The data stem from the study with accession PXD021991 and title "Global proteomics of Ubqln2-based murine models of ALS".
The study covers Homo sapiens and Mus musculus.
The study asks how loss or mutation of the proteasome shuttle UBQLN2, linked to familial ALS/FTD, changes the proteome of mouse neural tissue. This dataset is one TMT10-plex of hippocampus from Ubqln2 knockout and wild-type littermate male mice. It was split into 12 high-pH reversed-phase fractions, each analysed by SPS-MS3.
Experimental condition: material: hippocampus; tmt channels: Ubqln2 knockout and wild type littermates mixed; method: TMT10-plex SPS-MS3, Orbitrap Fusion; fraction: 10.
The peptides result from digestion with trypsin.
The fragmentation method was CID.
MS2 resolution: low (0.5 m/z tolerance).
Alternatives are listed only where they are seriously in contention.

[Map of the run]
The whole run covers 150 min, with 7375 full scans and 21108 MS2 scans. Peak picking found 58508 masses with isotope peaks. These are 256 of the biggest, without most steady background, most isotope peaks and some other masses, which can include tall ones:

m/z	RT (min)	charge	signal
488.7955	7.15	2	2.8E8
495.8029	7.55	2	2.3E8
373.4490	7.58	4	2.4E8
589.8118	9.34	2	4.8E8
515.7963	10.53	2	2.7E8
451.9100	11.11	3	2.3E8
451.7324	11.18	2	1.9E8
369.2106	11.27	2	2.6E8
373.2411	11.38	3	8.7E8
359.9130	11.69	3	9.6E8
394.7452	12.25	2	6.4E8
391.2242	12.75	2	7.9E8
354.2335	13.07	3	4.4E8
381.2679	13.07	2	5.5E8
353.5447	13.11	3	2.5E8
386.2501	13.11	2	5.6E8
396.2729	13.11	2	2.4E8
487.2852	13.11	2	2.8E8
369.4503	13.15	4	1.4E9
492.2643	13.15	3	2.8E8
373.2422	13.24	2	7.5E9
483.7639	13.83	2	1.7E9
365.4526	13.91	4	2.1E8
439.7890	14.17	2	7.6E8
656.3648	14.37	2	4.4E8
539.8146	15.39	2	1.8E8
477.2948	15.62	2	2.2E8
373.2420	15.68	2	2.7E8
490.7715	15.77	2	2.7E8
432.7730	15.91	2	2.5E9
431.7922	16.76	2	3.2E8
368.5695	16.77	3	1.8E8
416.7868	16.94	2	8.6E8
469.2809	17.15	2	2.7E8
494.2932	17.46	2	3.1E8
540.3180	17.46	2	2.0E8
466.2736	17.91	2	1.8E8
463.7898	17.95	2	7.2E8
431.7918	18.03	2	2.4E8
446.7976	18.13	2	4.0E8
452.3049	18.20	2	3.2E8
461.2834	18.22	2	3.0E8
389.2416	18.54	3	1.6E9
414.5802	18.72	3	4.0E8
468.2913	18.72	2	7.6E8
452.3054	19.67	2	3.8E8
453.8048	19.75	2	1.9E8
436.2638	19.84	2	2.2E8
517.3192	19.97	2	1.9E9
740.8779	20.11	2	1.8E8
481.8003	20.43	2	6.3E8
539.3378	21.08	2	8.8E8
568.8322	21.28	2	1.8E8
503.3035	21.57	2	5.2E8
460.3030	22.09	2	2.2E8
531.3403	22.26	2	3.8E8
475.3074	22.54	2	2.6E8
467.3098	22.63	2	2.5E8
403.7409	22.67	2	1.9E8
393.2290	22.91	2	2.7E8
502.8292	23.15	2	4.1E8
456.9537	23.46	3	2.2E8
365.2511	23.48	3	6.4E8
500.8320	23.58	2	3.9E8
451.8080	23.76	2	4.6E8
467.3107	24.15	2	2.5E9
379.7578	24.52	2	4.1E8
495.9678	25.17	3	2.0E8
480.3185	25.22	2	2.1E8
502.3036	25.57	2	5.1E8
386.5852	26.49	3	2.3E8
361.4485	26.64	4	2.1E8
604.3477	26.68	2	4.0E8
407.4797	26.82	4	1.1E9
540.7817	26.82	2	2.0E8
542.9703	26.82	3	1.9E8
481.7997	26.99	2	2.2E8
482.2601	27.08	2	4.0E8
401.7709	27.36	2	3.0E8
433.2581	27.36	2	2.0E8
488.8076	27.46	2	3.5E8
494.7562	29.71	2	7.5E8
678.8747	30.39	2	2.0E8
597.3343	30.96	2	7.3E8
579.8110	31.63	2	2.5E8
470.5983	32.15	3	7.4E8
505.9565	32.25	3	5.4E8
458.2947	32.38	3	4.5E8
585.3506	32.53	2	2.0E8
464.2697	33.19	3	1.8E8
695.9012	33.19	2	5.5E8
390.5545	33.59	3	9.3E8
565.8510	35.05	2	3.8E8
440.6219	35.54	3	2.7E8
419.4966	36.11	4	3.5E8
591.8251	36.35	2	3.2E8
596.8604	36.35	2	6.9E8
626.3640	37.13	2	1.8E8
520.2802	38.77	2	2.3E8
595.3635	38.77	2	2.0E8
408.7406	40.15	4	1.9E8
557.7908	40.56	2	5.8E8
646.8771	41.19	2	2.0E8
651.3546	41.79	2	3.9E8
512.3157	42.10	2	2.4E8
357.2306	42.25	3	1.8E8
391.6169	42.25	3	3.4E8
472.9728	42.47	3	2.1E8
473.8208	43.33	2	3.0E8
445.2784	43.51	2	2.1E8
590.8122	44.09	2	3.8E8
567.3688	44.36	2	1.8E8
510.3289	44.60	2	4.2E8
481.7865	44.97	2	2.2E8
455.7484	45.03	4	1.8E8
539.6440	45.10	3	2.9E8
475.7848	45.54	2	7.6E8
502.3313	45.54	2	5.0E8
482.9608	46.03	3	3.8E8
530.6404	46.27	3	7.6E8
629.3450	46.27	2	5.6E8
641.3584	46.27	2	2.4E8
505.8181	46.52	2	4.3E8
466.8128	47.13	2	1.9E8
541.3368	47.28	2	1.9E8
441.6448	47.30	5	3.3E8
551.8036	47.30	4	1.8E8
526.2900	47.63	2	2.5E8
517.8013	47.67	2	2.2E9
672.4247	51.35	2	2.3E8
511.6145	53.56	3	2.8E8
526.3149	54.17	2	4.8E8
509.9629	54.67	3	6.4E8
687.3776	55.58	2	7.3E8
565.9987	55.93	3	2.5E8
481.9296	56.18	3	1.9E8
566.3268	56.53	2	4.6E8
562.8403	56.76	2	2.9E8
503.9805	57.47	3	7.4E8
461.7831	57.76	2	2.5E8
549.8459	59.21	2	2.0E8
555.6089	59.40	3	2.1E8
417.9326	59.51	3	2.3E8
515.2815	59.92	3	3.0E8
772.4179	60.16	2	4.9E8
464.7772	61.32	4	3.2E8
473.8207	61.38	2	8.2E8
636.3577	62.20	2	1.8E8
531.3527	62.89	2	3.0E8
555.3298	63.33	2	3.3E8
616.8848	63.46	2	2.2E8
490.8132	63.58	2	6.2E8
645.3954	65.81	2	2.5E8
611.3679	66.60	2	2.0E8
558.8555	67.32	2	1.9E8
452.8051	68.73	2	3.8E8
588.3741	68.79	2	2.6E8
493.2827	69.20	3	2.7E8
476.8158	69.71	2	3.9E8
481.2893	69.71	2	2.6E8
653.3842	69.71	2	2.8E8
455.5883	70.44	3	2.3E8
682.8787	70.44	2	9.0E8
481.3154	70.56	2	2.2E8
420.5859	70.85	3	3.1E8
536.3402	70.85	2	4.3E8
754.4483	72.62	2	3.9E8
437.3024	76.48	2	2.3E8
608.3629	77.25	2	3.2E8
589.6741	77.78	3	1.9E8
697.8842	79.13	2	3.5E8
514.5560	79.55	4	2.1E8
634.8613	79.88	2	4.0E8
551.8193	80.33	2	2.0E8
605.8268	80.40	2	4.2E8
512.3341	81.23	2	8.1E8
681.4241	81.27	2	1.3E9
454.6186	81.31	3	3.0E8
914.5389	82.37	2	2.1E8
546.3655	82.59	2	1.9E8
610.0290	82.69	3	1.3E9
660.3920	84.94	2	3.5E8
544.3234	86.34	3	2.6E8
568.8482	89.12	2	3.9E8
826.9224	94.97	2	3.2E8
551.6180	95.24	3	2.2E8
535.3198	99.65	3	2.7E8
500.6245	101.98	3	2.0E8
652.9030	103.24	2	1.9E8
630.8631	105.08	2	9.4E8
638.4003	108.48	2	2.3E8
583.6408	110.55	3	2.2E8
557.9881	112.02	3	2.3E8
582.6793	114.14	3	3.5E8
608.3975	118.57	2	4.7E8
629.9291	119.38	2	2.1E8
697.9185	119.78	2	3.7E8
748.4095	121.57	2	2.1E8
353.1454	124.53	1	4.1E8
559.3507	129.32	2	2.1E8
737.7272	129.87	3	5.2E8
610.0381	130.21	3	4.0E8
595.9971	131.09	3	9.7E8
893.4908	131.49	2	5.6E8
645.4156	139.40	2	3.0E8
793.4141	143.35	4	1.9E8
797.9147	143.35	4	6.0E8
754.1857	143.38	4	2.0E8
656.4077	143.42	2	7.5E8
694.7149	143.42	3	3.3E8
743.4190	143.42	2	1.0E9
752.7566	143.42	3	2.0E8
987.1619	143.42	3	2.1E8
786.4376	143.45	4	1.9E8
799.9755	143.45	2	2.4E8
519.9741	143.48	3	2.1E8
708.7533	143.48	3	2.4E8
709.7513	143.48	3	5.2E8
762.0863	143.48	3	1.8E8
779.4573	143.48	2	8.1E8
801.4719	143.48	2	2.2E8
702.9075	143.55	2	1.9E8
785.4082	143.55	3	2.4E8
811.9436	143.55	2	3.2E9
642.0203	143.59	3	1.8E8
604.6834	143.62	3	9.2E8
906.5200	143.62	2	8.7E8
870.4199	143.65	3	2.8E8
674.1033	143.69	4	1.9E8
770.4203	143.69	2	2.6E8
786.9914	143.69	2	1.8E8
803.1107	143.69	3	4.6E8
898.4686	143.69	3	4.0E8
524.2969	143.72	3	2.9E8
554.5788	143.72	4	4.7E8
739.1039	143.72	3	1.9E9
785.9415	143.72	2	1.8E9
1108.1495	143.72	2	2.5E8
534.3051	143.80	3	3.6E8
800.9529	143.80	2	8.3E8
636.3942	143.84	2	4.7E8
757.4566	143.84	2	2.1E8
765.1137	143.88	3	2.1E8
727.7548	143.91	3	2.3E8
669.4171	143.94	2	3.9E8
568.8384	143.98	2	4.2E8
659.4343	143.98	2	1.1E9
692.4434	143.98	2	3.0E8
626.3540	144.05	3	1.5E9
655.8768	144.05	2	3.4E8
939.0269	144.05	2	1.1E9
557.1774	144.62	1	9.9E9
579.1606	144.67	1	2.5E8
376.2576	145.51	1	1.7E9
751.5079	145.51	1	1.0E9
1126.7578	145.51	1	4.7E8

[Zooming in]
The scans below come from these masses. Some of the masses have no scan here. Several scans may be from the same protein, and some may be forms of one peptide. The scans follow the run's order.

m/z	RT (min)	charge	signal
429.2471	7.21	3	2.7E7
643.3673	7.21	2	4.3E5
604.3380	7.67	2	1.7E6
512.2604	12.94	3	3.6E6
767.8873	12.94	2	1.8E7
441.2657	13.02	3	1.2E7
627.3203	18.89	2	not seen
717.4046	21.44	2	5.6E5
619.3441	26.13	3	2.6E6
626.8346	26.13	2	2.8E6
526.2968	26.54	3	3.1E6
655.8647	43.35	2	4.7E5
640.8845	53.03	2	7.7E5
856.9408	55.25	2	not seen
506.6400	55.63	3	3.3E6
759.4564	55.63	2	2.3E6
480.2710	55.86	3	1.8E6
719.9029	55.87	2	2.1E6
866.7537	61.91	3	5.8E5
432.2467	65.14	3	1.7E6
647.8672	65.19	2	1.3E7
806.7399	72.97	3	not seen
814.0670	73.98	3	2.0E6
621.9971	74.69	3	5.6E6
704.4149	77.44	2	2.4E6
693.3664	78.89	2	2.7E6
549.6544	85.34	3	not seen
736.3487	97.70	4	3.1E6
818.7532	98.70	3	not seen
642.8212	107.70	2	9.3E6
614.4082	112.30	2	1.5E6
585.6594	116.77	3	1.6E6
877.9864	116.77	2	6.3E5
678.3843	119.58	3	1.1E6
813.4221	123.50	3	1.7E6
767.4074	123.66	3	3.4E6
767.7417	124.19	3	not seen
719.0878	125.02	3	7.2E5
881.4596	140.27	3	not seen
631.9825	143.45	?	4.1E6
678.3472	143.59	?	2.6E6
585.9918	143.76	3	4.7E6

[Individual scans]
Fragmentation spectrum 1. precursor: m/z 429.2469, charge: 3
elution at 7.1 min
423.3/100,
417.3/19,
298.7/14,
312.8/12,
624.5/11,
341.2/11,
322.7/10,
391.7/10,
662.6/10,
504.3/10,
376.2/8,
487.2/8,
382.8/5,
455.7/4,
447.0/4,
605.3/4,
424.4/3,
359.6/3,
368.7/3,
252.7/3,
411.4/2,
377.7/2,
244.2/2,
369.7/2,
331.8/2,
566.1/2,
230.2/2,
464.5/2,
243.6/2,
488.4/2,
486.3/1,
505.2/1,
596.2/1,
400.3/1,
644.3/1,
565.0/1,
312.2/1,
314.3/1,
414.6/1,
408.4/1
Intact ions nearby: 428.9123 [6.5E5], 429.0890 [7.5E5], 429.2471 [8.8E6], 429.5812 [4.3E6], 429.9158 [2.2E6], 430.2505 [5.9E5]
Ions assigned:
y2++: 252.7
b4++: 312.8
y4-H2O++: 322.7
b5++: 341.2
y1: 376.2
b6-H2O++: 382.8
b6++: 391.7
p-H2O+++: 423.3
b3: 487.2
b3 iso1: 488.4
y2: 504.3
y2 iso1: 505.2
y3: 605.3
Call: (tmt)-EAGHGTQK(tmt) (99%)

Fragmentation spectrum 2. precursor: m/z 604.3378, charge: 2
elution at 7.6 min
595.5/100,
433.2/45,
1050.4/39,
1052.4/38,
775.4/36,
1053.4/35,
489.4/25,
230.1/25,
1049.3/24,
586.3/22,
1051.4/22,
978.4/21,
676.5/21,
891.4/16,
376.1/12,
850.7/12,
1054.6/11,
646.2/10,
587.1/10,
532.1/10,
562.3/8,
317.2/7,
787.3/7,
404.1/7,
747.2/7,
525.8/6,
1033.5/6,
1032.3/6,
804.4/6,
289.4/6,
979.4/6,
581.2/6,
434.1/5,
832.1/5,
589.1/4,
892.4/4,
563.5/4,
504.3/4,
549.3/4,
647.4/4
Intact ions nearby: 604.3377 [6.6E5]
Ions assigned:
b1: 317.2
y1 or a2: 376.1
b2: 404.1
y2: 433.2
y2 iso1: 434.1
a3: 504.3
b3: 532.1
y3: 562.3
p-H2O++: 595.5
b4: 646.2
b4 iso1: 647.4
y4: 676.5
b5: 775.4
y5-NH3: 787.3
b6: 832.1
y6: 891.4
y6 iso1: 892.4
Call: (tmt)-SSQNEGK(tmt) (99%)

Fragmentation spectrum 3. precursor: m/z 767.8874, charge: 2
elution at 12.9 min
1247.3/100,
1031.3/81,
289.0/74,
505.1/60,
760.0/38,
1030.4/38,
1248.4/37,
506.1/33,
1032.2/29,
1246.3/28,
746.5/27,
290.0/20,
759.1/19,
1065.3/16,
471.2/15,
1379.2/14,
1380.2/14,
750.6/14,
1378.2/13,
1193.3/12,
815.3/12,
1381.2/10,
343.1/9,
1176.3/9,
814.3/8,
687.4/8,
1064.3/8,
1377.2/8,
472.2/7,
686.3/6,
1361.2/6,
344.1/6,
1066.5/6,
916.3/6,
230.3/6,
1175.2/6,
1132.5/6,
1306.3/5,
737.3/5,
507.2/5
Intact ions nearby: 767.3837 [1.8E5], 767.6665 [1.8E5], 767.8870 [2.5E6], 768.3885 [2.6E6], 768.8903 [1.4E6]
Ions assigned:
y3: 289.0
b1: 343.1
b2: 471.2
y5: 505.1
b4: 686.3
b5: 814.3
b7: 1030.4
y10: 1064.3
b9: 1246.3
Call: (tmt)-LQSQQTDTDGGR (99%)

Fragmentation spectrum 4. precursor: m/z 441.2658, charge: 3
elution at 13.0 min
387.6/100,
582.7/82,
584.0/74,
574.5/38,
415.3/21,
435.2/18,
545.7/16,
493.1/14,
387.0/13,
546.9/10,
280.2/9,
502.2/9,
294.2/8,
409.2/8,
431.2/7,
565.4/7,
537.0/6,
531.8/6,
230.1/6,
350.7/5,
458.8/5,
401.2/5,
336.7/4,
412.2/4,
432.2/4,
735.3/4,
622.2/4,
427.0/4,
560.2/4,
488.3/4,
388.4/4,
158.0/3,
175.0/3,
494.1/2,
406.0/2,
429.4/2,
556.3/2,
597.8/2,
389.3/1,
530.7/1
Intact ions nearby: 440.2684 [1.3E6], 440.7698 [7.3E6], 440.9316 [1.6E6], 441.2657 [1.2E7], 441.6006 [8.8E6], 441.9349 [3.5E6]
Ions assigned:
y1: 175.0
b2++: 350.7
b3++: 415.3
p-H2O+++: 435.2
b4++: 458.8
y5: 493.1
y5 iso1: 494.1
b5++: 502.2
b6++: 545.7
b7++: 574.5
y6: 622.2
y7: 735.3
Call: (tmt)-K(tmt)LESSSGR (99%)

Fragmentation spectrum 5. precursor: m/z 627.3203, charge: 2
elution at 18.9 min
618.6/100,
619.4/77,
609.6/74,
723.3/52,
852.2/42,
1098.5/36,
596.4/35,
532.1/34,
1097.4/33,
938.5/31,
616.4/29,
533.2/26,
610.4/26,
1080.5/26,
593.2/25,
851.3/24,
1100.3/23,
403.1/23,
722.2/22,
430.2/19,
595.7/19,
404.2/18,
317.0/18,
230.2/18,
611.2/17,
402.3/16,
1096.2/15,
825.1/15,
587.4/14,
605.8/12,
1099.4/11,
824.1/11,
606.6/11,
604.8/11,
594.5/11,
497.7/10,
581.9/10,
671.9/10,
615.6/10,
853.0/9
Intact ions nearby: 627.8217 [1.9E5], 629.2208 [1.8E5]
Ions assigned:
b1: 317.0
a2: 402.3
y3: 403.1
b2: 430.2
y4: 532.1
b3: 593.2
b4: 722.2
y6: 824.1
b5: 851.3
Call: (tmt)-SLYEENNR (98%)

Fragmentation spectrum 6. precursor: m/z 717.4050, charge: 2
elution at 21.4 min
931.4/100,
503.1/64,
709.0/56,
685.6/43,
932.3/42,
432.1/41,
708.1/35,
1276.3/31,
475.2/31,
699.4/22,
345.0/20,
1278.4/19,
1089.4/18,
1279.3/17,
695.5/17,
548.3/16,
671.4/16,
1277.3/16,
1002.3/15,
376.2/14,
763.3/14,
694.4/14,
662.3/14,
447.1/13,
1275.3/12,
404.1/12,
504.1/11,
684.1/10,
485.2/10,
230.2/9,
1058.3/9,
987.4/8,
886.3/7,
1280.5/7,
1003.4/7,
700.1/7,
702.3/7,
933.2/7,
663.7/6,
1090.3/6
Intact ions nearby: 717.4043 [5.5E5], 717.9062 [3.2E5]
Ions assigned:
b1: 345.0
y1: 376.2
a2: 404.1
b2: 432.1
y2: 447.1
a3: 475.2
b3-H2O: 485.2
b3: 503.1
b3 iso1: 504.1
y3: 548.3
y4: 662.3
b5: 671.4
p-H2O++: 708.1
y5: 763.3
b7: 886.3
y7: 931.4
y7 iso1: 932.3
b8: 987.4
y8: 1002.3
y8 iso1: 1003.4
b9: 1058.3
y9: 1089.4
y9 iso1: 1090.3
Call: (tmt)-DSAPATNTAK(tmt) (99%)

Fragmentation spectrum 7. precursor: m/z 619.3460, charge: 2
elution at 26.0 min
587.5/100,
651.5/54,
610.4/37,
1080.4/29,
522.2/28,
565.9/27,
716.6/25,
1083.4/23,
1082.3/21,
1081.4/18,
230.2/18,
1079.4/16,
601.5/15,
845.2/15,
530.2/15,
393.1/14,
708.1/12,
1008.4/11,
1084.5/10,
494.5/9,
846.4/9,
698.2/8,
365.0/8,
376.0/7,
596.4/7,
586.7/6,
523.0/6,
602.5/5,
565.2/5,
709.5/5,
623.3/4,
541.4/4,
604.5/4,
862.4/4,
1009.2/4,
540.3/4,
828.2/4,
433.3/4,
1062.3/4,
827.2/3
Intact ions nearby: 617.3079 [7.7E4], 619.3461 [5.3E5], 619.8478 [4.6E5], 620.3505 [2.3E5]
Ions assigned: none
Call: unidentified

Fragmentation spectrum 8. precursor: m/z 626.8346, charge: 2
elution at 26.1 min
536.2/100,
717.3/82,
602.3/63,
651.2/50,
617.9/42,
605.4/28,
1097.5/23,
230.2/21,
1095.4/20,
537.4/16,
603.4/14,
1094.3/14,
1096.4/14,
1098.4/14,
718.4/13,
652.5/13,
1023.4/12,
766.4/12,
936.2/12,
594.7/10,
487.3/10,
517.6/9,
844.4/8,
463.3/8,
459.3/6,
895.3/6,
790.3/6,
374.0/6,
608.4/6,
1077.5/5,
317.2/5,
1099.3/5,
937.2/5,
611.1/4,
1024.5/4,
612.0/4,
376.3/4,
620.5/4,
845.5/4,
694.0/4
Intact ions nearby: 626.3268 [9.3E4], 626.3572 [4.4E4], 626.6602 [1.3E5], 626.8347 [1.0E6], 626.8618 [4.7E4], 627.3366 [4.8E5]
Ions assigned:
b1: 317.2
b2: 374.0
y1: 376.3
a3: 459.3
b3: 487.3
y2: 536.2
b4: 602.3
b4 iso1: 603.4
p-H2O++: 617.9
y3: 651.2
b5: 717.3
b5 iso1: 718.4
y4: 766.4
y6: 936.2
y6 iso1: 937.2
Call: (tmt)-SGIDDC(cam)K(tmt) (99%)

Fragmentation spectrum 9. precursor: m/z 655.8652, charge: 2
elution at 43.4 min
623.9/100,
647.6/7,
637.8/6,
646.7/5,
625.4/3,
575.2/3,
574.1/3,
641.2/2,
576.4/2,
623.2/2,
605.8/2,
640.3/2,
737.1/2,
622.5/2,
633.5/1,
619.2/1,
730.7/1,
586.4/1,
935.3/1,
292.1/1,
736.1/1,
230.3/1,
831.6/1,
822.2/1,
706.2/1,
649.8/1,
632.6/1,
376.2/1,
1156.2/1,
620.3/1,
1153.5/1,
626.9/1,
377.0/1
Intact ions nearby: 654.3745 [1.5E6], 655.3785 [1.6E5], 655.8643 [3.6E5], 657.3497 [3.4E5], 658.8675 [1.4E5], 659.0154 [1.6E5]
Ions assigned:
y3: 575.2
p-H2O++: 646.7
Call: (tmt)-M(ox)VEMQAK(tmt) (90%)

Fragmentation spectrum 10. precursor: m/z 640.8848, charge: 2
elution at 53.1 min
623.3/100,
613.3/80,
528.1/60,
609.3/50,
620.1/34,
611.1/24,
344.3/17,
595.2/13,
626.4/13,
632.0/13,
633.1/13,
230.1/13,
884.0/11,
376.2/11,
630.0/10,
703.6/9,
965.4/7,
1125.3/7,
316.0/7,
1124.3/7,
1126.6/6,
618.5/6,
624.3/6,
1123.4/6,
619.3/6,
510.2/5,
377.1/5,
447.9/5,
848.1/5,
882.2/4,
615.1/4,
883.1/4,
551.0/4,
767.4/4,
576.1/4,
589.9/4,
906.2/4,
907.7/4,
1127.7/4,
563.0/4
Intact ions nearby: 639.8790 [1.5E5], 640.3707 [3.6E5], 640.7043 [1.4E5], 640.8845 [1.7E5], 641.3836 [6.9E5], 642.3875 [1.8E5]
Ions assigned: none
Call: not identified

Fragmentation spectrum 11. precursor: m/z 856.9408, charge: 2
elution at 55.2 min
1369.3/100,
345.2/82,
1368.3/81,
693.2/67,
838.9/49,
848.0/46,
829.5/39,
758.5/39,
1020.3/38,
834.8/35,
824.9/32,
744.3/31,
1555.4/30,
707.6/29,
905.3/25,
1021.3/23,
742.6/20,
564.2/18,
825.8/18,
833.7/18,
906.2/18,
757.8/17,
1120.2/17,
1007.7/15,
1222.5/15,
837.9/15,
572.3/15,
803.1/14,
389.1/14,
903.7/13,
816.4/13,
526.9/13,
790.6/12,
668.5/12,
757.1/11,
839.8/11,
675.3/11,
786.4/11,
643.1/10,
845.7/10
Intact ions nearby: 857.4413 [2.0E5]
Ions assigned:
b1: 345.2
y3: 564.2
y4-H2O: 675.3
y4: 693.2
p-H2O++: 848.0
y6 or b6: 905.3
b7: 1020.3
b7 iso1: 1021.3
y8: 1120.2
y10: 1368.3
Call: (tmt)-N(deam)FTNTPDESTK(tmt) (85%) or (tmt)-NFTN(deam)TPDESTK(tmt) (10%)

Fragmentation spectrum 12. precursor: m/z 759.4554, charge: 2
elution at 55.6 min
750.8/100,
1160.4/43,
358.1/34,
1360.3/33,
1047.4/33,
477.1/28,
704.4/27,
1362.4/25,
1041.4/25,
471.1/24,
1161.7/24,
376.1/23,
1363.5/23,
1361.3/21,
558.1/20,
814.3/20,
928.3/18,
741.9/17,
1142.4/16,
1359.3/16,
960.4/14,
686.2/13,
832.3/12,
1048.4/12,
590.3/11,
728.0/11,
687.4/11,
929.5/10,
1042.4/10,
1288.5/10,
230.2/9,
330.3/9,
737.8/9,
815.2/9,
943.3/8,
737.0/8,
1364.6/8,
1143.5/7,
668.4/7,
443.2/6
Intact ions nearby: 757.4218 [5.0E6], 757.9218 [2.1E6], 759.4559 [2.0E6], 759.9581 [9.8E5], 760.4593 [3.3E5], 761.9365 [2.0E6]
Ions assigned:
b1: 358.1
y1: 376.1
a2: 443.2
b2: 471.1
y2: 477.1
b3: 558.1
y3: 590.3
b4-H2O: 668.4
b4: 686.2
y4: 704.4
b5: 814.3
b5 iso1: 815.2
y5: 832.3
b6: 928.3
b6 iso1: 929.5
y6-NH3: 943.3
y6: 960.4
b7: 1041.4
b7 iso1: 1042.4
y7: 1047.4
y7 iso1: 1048.4
b8: 1142.4
y8: 1160.4
Call: (tmt)-QLSQQNLTK(tmt) (99%)

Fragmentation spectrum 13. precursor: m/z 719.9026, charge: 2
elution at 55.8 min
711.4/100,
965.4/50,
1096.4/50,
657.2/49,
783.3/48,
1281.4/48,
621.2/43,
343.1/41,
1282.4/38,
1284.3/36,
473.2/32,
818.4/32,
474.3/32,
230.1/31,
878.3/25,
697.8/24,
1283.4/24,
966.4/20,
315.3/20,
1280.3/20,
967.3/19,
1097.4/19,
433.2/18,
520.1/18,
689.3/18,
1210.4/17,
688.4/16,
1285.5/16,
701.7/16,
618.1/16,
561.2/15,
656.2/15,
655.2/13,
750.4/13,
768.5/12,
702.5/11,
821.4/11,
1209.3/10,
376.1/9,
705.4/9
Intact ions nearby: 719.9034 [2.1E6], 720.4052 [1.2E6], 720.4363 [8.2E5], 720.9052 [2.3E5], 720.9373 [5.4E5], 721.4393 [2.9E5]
Ions assigned:
b1: 343.1
y1: 376.1
y2: 433.2
y3: 520.1
b3: 561.2
b4: 618.1
y4: 621.2
b5: 689.3
y5: 750.4
b6: 818.4
y6: 821.4
y7: 878.3
y8: 965.4
y8 iso1: 966.4
y9: 1096.4
y9 iso1: 1097.4
Call: (tmt)-LMSGAETSGK(tmt) (99%)

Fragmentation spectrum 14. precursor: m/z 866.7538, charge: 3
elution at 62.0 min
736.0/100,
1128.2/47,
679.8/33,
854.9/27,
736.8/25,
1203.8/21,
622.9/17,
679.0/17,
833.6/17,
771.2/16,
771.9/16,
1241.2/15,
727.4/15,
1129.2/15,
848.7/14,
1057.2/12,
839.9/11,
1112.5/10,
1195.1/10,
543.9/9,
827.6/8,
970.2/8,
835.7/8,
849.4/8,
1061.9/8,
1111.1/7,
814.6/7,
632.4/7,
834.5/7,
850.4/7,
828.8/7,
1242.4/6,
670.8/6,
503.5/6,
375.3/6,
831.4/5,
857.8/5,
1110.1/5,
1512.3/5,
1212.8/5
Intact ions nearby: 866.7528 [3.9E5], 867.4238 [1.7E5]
Ions assigned:
y3: 375.3
b7++: 543.9
b9++: 622.9
b3: 632.4
b10++: 679.8
b11-NH3++ or b11-H2O++: 727.4
b11++: 736.0
b12++: 771.2
y8: 970.2
y9: 1057.2
y19++: 1061.9
b18++: 1112.5
y10: 1128.2
y10 iso1: 1129.2
b20-H2O++ or b20-NH3++: 1203.8
b20++: 1212.8
y11: 1241.2
y11 iso1: 1242.4
y14: 1512.3
Call: (tmt)-M(ox)VRPNQDGTLIASC(triox)SNDQTVR (70%)

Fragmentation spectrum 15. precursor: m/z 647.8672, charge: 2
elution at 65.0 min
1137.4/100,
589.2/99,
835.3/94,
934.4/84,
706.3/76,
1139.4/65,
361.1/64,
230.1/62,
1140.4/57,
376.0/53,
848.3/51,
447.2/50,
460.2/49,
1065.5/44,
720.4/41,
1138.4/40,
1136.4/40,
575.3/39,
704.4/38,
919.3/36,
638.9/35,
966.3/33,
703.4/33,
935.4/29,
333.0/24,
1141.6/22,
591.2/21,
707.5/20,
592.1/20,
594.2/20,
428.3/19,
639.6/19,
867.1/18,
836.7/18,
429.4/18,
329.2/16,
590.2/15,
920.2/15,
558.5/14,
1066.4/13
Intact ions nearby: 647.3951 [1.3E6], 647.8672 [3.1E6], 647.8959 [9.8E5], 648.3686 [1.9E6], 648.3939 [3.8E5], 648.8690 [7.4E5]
Ions assigned:
a1: 333.0
b1: 361.1
y1: 376.0
y2: 447.2
b2: 460.2
y3: 575.3
b3: 589.2
b3 iso1: 590.2
p-H2O++: 638.9
p-NH3++: 639.6
y4: 706.3
y4 iso1: 707.5
y5: 835.3
b5: 848.3
b6: 919.3
b6 iso1: 920.2
y6: 934.4
y6 iso1: 935.4
Call: (tmt)-MVEMQAK(tmt) (99%)

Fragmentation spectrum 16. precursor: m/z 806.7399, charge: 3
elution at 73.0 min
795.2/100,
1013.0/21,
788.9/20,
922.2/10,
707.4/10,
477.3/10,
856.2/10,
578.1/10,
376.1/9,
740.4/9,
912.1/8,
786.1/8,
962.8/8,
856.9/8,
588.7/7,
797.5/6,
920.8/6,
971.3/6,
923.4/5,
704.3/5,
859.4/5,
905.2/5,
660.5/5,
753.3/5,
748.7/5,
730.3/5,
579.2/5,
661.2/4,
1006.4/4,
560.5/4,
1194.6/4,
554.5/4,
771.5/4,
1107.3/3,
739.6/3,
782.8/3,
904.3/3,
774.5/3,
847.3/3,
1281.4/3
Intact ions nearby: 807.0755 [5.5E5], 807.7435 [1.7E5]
Ions assigned:
y1: 376.1
y2: 477.3
y3: 578.1
y3 iso1: 579.2
b9-H2O++: 588.7
b12-H2O++: 704.3
y4: 707.4
b5: 730.3
b13++: 748.7
b15-H2O++: 847.3
b15++: 856.2
b6: 859.4
b16-H2O++: 912.1
y6: 922.2
y6 iso1: 923.4
b17++: 971.3
b7: 1006.4
b18-H2O++: 1013.0
b8: 1107.3
b9: 1194.6
b10: 1281.4
Call: (tmt)-SENGLEFTSSGSANTETTK(tmt) (99%)

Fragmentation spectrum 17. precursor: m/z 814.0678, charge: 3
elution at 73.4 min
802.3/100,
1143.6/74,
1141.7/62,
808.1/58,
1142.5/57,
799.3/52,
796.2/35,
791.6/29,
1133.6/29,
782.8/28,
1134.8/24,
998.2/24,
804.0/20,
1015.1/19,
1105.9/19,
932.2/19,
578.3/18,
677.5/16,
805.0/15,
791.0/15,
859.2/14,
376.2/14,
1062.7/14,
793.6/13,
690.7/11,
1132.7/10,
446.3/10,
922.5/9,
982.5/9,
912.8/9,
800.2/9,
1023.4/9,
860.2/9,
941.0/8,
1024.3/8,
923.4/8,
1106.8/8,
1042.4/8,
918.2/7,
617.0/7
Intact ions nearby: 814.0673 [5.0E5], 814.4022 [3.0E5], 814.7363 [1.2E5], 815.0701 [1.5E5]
Ions assigned: none
Call: not identified

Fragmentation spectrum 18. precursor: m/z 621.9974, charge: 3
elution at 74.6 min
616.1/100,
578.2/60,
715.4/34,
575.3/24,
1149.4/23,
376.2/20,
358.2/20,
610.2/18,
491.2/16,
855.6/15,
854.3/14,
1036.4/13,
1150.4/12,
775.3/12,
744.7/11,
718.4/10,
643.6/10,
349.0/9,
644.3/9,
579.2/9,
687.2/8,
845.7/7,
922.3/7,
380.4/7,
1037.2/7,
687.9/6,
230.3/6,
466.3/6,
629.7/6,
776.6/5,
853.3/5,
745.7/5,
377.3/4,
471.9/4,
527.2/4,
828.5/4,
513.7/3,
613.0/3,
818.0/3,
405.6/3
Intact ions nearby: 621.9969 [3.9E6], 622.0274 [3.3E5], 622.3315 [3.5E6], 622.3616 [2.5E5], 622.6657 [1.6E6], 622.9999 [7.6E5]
Ions assigned:
y1-H2O or y4++: 358.2
y1: 376.2
y1 iso1: 377.3
y6++: 471.9
y2: 491.2
b9++: 575.3
y3: 578.2
y3 iso1: 579.2
p-H2O+++: 616.1
b10++: 643.6
b11++: 687.2
y4: 715.4
b5: 718.4
b12++: 744.7
b6: 775.3
y5: 828.5
b7: 922.3
b8: 1036.4
b8 iso1: 1037.2
b9: 1149.4
b9 iso1: 1150.4
Call: (tmt)-GPNGYGFNLHSDK(tmt) (99%)

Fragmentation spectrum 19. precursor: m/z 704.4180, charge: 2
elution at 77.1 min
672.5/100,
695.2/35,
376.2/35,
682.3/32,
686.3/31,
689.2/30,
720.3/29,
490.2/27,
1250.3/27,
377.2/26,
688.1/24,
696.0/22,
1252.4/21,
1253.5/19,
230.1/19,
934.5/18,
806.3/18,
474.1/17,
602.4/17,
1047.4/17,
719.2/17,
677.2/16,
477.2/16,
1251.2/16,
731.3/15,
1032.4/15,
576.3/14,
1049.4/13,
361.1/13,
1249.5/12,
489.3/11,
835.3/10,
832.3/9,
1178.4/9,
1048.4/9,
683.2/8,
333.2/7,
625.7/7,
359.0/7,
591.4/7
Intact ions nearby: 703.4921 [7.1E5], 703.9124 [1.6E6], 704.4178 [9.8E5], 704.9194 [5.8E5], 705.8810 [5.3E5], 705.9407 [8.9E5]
Ions assigned:
a1: 333.2
y1-NH3: 359.0
b1: 361.1
y1: 376.2
b2: 474.1
y2: 477.2
y3: 576.3
b3: 602.4
y4: 677.2
p-H2O++: 695.2
b4: 731.3
y5: 806.3
b5: 832.3
y6: 934.5
b7: 1032.4
y7: 1047.4
y7 iso1: 1048.4
Call: (tmt)-MLQETVTK(tmt) (99%)

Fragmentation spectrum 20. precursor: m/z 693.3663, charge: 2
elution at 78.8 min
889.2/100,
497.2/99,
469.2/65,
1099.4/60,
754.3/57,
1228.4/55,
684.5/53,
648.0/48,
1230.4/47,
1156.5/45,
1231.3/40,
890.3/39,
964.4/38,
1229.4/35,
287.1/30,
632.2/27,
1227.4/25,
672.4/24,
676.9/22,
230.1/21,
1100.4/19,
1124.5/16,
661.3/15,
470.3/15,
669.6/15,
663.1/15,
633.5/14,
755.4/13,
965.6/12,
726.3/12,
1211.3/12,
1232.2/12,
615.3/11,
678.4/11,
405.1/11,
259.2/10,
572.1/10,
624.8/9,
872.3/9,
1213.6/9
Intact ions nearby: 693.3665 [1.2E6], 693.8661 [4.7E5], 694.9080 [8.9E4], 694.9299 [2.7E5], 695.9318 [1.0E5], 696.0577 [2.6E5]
Ions assigned:
a1: 259.2
b1: 287.1
y3-NH3: 405.1
a3: 469.2
b3: 497.2
y5-NH3: 615.3
y5: 632.2
p-H2O++: 684.5
a5: 726.3
b5: 754.3
b5 iso1: 755.4
y7-NH3: 872.3
y7: 889.2
y7 iso1: 890.3
b7: 964.4
b7 iso1: 965.6
y9: 1099.4
y9 iso1: 1100.4
b8: 1124.5
b9: 1211.3
Call: (tmt)-GPLPC(cam)PLC(cam)SR (99%)

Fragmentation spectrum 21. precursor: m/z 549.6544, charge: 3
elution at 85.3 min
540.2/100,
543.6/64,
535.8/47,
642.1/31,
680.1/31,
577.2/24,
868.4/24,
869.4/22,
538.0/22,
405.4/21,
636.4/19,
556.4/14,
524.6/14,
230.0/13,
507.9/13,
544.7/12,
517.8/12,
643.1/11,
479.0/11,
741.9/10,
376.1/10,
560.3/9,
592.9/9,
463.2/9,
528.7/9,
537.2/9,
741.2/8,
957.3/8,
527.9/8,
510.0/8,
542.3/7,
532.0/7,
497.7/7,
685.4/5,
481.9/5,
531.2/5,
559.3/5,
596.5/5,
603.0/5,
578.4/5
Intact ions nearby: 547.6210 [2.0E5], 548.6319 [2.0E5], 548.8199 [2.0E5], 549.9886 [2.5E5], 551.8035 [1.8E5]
Ions assigned:
y1: 376.1
y2: 463.2
b7++: 479.0
y7++: 481.9
y8++: 531.2
b8++: 535.8
p-H2O+++: 543.6
y3-H2O: 559.3
y3-NH3: 560.3
y3: 577.2
y3 iso1: 578.4
b9++: 592.9
b10++: 636.4
b4: 685.4
b7: 957.3
Call: (tmt)-LQDVSGQLNSK(tmt) (99%)

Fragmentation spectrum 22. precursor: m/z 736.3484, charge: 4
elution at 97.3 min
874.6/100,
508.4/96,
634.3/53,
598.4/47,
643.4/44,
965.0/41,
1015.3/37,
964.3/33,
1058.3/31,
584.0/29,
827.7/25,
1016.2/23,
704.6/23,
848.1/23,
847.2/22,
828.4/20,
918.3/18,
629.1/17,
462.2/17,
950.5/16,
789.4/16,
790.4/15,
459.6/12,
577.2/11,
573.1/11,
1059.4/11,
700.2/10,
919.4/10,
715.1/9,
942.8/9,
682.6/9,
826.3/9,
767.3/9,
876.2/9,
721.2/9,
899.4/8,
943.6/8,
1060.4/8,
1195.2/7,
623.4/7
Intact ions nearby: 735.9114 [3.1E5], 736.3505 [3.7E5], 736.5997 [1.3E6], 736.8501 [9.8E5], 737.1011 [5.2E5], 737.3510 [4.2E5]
Ions assigned:
y8++: 459.6
y4: 462.2
y9++: 508.4
y5: 577.2
b10++: 598.4
y17+++: 629.1
b5 or b17+++: 643.4
b12++: 682.6
b6: 700.2
b14++ or y21+++: 767.3
b21+++: 789.4
y15++: 826.3
b22+++: 827.7
b15++: 847.2
y16++: 874.6
y8: 918.3
y8 iso1: 919.4
y17++: 942.8
b8: 943.6
b17++: 964.3
y9: 1015.3
y9 iso1: 1016.2
b9: 1058.3
b9 iso1: 1059.4
Call: (tmt)-GDAVAGWGDHPALGC(cam)PHPPEDDSSLR (99%)

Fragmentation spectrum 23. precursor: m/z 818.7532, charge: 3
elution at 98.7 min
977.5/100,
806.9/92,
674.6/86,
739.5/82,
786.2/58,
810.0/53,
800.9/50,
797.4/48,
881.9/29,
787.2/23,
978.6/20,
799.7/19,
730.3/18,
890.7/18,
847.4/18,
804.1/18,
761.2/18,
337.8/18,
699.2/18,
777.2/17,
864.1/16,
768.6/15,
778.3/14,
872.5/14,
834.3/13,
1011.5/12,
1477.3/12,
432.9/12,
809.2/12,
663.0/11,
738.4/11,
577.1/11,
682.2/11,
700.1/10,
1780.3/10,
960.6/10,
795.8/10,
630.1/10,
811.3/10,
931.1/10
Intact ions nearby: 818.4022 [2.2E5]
Ions assigned:
y5++: 337.8
y2 or b6++: 432.9
b3 or y4: 577.1
b10-H2O++ or b10-NH3++: 630.1
y5: 674.6
y13-NH3++ or y13-H2O++: 682.2
y14-H2O++: 730.3
y14++: 739.5
y6: 761.2
b5: 777.2
y15++: 795.8
b14++: 804.1
b15++: 847.4
b6: 864.1
b16-H2O++: 881.9
b16++: 890.7
b7: 977.5
b7 iso1: 978.6
b19++: 1011.5
y14: 1477.3
Call: (tmt)-TVM(ox)SLSLPSDGTGDSSPGSGK(tmt) (90%)

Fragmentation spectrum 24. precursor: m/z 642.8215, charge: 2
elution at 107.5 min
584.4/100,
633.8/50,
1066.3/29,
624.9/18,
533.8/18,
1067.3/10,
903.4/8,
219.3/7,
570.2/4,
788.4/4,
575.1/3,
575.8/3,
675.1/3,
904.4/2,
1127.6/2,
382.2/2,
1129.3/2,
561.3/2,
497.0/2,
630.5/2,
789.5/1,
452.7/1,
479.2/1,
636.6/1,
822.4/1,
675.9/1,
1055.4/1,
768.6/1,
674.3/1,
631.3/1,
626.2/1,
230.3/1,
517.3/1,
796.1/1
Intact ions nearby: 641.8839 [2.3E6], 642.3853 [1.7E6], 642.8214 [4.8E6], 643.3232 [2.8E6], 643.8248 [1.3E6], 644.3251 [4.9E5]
Ions assigned:
y2: 219.3
y3: 382.2
p-H2O++: 633.8
b4: 675.1
b4 iso1: 675.9
b5: 788.4
b5 iso1: 789.5
b6: 903.4
b6 iso1: 904.4
b7: 1066.3
b7 iso1: 1067.3
Call: (tmt)-MNAELDYTV (99%)

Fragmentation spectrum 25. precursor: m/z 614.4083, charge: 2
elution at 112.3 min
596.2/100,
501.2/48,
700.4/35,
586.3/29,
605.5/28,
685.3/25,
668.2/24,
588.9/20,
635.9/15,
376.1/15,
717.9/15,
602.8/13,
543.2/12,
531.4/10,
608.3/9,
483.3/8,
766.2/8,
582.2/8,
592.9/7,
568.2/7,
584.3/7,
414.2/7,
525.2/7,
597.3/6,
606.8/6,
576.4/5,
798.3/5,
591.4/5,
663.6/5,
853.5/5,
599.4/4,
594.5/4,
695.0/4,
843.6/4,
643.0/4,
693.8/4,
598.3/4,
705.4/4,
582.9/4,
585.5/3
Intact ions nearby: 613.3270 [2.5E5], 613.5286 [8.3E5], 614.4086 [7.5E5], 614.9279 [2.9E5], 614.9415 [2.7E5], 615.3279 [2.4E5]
Ions assigned:
b3-H2O: 525.2
b3: 543.2
y5: 586.3
p-H2O++: 605.5
y6: 685.3
y7: 798.3
Call: (tmt)-SLLVLRAAR (30%)

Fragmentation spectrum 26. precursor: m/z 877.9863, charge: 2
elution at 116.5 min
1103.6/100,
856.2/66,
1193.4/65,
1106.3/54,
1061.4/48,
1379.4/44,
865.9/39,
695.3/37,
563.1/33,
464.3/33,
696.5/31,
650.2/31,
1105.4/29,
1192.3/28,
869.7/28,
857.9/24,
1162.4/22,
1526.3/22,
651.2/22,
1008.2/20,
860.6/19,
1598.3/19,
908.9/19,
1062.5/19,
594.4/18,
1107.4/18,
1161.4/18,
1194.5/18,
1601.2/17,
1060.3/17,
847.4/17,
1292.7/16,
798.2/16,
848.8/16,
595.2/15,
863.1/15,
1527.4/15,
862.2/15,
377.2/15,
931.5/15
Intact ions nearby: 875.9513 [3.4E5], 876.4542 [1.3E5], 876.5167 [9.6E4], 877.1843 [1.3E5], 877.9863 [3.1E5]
Ions assigned:
b1: 377.2
b2: 464.3
b3: 563.1
y6: 594.4
b4: 650.2
y7: 695.3
b7: 931.5
y10: 1008.2
b8: 1060.3
y11: 1105.4
b9: 1161.4
y12: 1192.3
Call: (tmt)-FSVSPALETPGPPAR (99%)

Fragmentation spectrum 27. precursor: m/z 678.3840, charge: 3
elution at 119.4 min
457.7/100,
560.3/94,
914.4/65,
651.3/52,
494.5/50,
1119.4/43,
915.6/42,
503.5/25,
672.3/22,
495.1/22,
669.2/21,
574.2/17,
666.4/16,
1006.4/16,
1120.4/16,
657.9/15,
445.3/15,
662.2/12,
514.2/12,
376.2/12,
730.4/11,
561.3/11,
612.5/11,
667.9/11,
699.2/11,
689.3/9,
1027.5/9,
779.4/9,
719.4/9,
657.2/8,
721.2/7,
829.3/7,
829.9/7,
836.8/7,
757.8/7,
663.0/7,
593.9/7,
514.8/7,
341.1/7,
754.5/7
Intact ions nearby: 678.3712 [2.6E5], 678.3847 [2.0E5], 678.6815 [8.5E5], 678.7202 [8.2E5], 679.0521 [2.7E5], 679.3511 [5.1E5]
Ions assigned:
y1: 376.2
b7-H2O++: 445.3
y6++: 457.7
b8-H2O++: 494.5
y7++: 514.2
b9++: 560.3
y3: 574.2
y10++: 657.2
y4: 689.3
b12++: 730.4
b13++: 779.4
b14++: 829.3
y6: 914.4
y6 iso1: 915.6
b8: 1006.4
y7: 1027.5
b9: 1119.4
b9 iso1: 1120.4
Call: (tmt)-TTASMVSVLPQDPTK(tmt) (99%)

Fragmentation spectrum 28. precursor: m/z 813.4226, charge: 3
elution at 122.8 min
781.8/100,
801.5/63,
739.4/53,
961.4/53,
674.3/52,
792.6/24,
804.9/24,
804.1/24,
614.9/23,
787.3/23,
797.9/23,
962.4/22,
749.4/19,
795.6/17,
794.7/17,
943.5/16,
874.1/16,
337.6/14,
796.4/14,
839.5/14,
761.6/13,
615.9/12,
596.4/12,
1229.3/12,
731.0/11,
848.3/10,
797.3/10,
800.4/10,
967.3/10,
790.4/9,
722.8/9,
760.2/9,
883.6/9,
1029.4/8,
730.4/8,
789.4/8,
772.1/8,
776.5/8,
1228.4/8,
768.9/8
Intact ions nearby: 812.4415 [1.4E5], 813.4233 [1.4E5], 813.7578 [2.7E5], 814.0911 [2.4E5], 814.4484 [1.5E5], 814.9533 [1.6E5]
Against scan 23, this peptide measures about 15.99 Da lighter. Recurring here: scan 23's y5 and y14++. Shifted by that mass: scan 23's b7 to 961.4.
Ions assigned:
y5: 674.3
y14++: 739.4
y6 or b5: 761.6
y16++ or b15++: 839.5
y7 or b6: 848.3
b16-H2O++: 874.1
b7-H2O: 943.5
b7: 961.4
b7 iso1: 962.4
Call: (tmt)-TVMSLSLPSDGTGDSSPGSGK(tmt) (60%)

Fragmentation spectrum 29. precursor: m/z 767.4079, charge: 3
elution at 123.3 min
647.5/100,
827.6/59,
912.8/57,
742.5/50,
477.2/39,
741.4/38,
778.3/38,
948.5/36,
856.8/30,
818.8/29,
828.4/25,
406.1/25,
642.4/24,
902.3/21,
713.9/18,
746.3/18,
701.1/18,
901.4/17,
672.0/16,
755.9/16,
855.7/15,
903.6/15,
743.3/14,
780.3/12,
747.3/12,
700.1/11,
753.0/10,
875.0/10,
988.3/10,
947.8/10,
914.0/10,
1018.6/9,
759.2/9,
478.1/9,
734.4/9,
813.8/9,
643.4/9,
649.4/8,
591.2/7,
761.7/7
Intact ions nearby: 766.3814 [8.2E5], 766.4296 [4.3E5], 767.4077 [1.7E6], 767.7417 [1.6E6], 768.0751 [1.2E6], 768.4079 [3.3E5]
Ions assigned:
y3: 406.1
y4: 477.2
y4 iso1: 478.1
b4: 642.4
b4 iso1: 643.4
y13++: 672.0
b11++: 713.9
b5: 741.4
b12++: 742.5
y7: 746.3
p-H2O+++: 761.7
b13++: 778.3
y15++: 780.3
b14++: 827.6
b6: 901.4
b16-H2O++: 903.6
b16++: 912.8
b17++: 948.5
y10: 988.3
Call: (tmt)-TVLVVC(cam)GPEQNGAVGLAC(cam)AR (90%)

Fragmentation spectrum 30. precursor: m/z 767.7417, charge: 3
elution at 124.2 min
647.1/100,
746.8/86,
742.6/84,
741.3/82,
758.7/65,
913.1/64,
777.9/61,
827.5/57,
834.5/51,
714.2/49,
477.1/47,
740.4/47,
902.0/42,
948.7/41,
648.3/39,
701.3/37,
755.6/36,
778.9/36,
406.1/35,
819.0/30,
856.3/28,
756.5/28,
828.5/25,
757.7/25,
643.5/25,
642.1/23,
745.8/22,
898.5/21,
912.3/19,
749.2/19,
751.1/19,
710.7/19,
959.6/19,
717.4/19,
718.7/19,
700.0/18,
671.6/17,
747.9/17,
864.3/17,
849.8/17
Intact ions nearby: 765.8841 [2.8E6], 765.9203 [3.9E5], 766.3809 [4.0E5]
Ions assigned:
y3: 406.1
y4: 477.1
y6: 647.1
y13++: 671.6
b11++: 714.2
b5: 741.3
b12++: 742.6
b13++: 777.9
b14++: 827.5
y9-H2O or b15++: 856.3
b16++: 912.3
Call: (tmt)-TVLVVC(cam)GPEQNGAVGLAC(cam)AR at M+1 (90%)

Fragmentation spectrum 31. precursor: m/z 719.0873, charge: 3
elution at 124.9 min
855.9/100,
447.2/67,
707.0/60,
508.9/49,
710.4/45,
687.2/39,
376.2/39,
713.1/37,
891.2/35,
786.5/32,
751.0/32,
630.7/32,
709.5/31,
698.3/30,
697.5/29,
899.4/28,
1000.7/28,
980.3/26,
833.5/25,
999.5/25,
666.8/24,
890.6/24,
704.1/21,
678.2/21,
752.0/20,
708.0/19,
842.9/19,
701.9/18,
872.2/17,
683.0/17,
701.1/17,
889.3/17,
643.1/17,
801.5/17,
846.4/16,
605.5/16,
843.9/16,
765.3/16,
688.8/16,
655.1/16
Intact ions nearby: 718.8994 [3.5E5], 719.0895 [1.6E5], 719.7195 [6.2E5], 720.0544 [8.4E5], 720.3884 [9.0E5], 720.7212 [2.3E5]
Ions assigned: none
Call: no confident match

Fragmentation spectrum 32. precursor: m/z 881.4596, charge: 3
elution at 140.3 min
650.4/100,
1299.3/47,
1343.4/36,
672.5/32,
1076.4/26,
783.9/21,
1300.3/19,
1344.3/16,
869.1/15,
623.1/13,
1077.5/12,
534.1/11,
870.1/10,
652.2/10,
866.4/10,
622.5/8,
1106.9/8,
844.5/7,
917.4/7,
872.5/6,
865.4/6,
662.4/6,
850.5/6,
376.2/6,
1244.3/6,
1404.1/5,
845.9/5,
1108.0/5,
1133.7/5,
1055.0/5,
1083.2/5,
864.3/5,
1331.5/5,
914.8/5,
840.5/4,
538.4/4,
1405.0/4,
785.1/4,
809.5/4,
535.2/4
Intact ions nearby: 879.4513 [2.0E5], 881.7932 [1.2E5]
Ions assigned:
y1: 376.2
b10++: 623.1
y10++: 650.4
b11++: 672.5
y13++: 783.9
y14++: 840.5
b6: 866.4
b8: 1076.4
b8 iso1: 1077.5
b10: 1244.3
y10: 1299.3
y10 iso1: 1300.3
b11: 1343.4
b11 iso1: 1344.3
Call: (tmt)-ESGTDFPIPAVPPGTDPETEK(tmt) (90%)

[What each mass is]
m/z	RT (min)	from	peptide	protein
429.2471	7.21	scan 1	(tmt)-EAGHGTQK(tmt)	Atp2b1
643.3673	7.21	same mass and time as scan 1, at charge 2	(tmt)-EAGHGTQK(tmt)	Atp2b1
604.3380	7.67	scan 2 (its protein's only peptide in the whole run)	(tmt)-SSQNEGK(tmt)	Sh3pxd2a (rests on one peptide)
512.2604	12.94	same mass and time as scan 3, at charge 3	(tmt)-LQSQQTDTDGGR	Wdr44
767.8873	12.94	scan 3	(tmt)-LQSQQTDTDGGR	Wdr44
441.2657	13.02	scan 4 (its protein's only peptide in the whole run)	(tmt)-K(tmt)LESSSGR	Pam (rests on one peptide)
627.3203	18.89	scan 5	(tmt)-SLYEENNR	Gcc2
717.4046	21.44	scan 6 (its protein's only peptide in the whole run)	(tmt)-DSAPATNTAK(tmt)	Myo5b (rests on one peptide)
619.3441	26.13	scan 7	unassigned	-
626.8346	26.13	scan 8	(tmt)-SGIDDC(cam)K(tmt)	Eri3
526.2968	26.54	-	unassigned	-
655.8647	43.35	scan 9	(tmt)-M(ox)VEMQAK(tmt)	Kif3a
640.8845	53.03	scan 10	unassigned	-
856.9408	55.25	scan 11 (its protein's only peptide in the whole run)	(tmt)-N(deam)FTNTPDESTK(tmt) (site uncertain)	Impact (rests on one peptide)
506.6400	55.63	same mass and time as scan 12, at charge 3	(tmt)-QLSQQNLTK(tmt)	Apc
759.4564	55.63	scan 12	(tmt)-QLSQQNLTK(tmt)	Apc
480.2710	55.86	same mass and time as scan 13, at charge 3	(tmt)-LMSGAETSGK(tmt)	Trip4
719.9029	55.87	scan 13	(tmt)-LMSGAETSGK(tmt)	Trip4
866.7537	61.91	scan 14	(tmt)-M(ox)VRPNQDGTLIASC(triox)SNDQTVR (uncertain)	Pafah1b1, if the peptide is right
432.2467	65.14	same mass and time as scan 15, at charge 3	(tmt)-MVEMQAK(tmt)	Kif3a
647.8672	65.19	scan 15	(tmt)-MVEMQAK(tmt)	Kif3a
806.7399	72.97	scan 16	(tmt)-SENGLEFTSSGSANTETTK(tmt)	Vdac1
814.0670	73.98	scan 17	unassigned	-
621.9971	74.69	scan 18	(tmt)-GPNGYGFNLHSDK(tmt)	Nherf1
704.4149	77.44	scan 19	(tmt)-MLQETVTK(tmt)	Gcc2
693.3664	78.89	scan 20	(tmt)-GPLPC(cam)PLC(cam)SR	Lmtk3
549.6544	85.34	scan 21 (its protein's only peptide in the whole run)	(tmt)-LQDVSGQLNSK(tmt)	Brd3 (rests on one peptide)
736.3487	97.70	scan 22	(tmt)-GDAVAGWGDHPALGC(cam)PHPPEDDSSLR	Lmtk3
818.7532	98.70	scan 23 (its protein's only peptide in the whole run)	(tmt)-TVM(ox)SLSLPSDGTGDSSPGSGK(tmt)	Gprin3 (rests on one peptide)
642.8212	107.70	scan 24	(tmt)-MNAELDYTV	Gltp
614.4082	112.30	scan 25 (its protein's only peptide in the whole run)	(tmt)-SLLVLRAAR (only a guess)	Mlkl, if the peptide is right (rests on one peptide)
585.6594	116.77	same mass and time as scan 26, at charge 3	(tmt)-FSVSPALETPGPPAR	Lmtk3
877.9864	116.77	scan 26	(tmt)-FSVSPALETPGPPAR	Lmtk3
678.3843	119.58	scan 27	(tmt)-TTASMVSVLPQDPTK(tmt)	Scrn2
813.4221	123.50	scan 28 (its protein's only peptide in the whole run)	(tmt)-TVMSLSLPSDGTGDSSPGSGK(tmt) (uncertain)	Gprin3, if the peptide is right (rests on one peptide)
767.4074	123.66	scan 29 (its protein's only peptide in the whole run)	(tmt)-TVLVVC(cam)GPEQNGAVGLAC(cam)AR	Yjefn3 (rests on one peptide)
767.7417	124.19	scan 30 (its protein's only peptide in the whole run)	(tmt)-TVLVVC(cam)GPEQNGAVGLAC(cam)AR at M+1	Yjefn3 (rests on one peptide)
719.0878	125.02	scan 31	unassigned	-
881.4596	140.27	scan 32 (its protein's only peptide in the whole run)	(tmt)-ESGTDFPIPAVPPGTDPETEK(tmt)	Septin4 (rests on one peptide)
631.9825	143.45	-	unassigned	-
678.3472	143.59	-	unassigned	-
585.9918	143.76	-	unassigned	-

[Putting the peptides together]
- Scans 5 and 19: 2 peptides of GRIP and coiled-coil domain-containing protein 2 (Gcc2, Q8CHG3). These scans cover residues 681-688 and 1388-1395 of its 1680 residues.
- Scans 20, 22 and 26: 3 peptides of Serine/threonine-protein kinase LMTK3 (Lmtk3, Q5XJV6). These scans cover residues 662-671, 683-708 and 1398-1412 of its 1424 residues.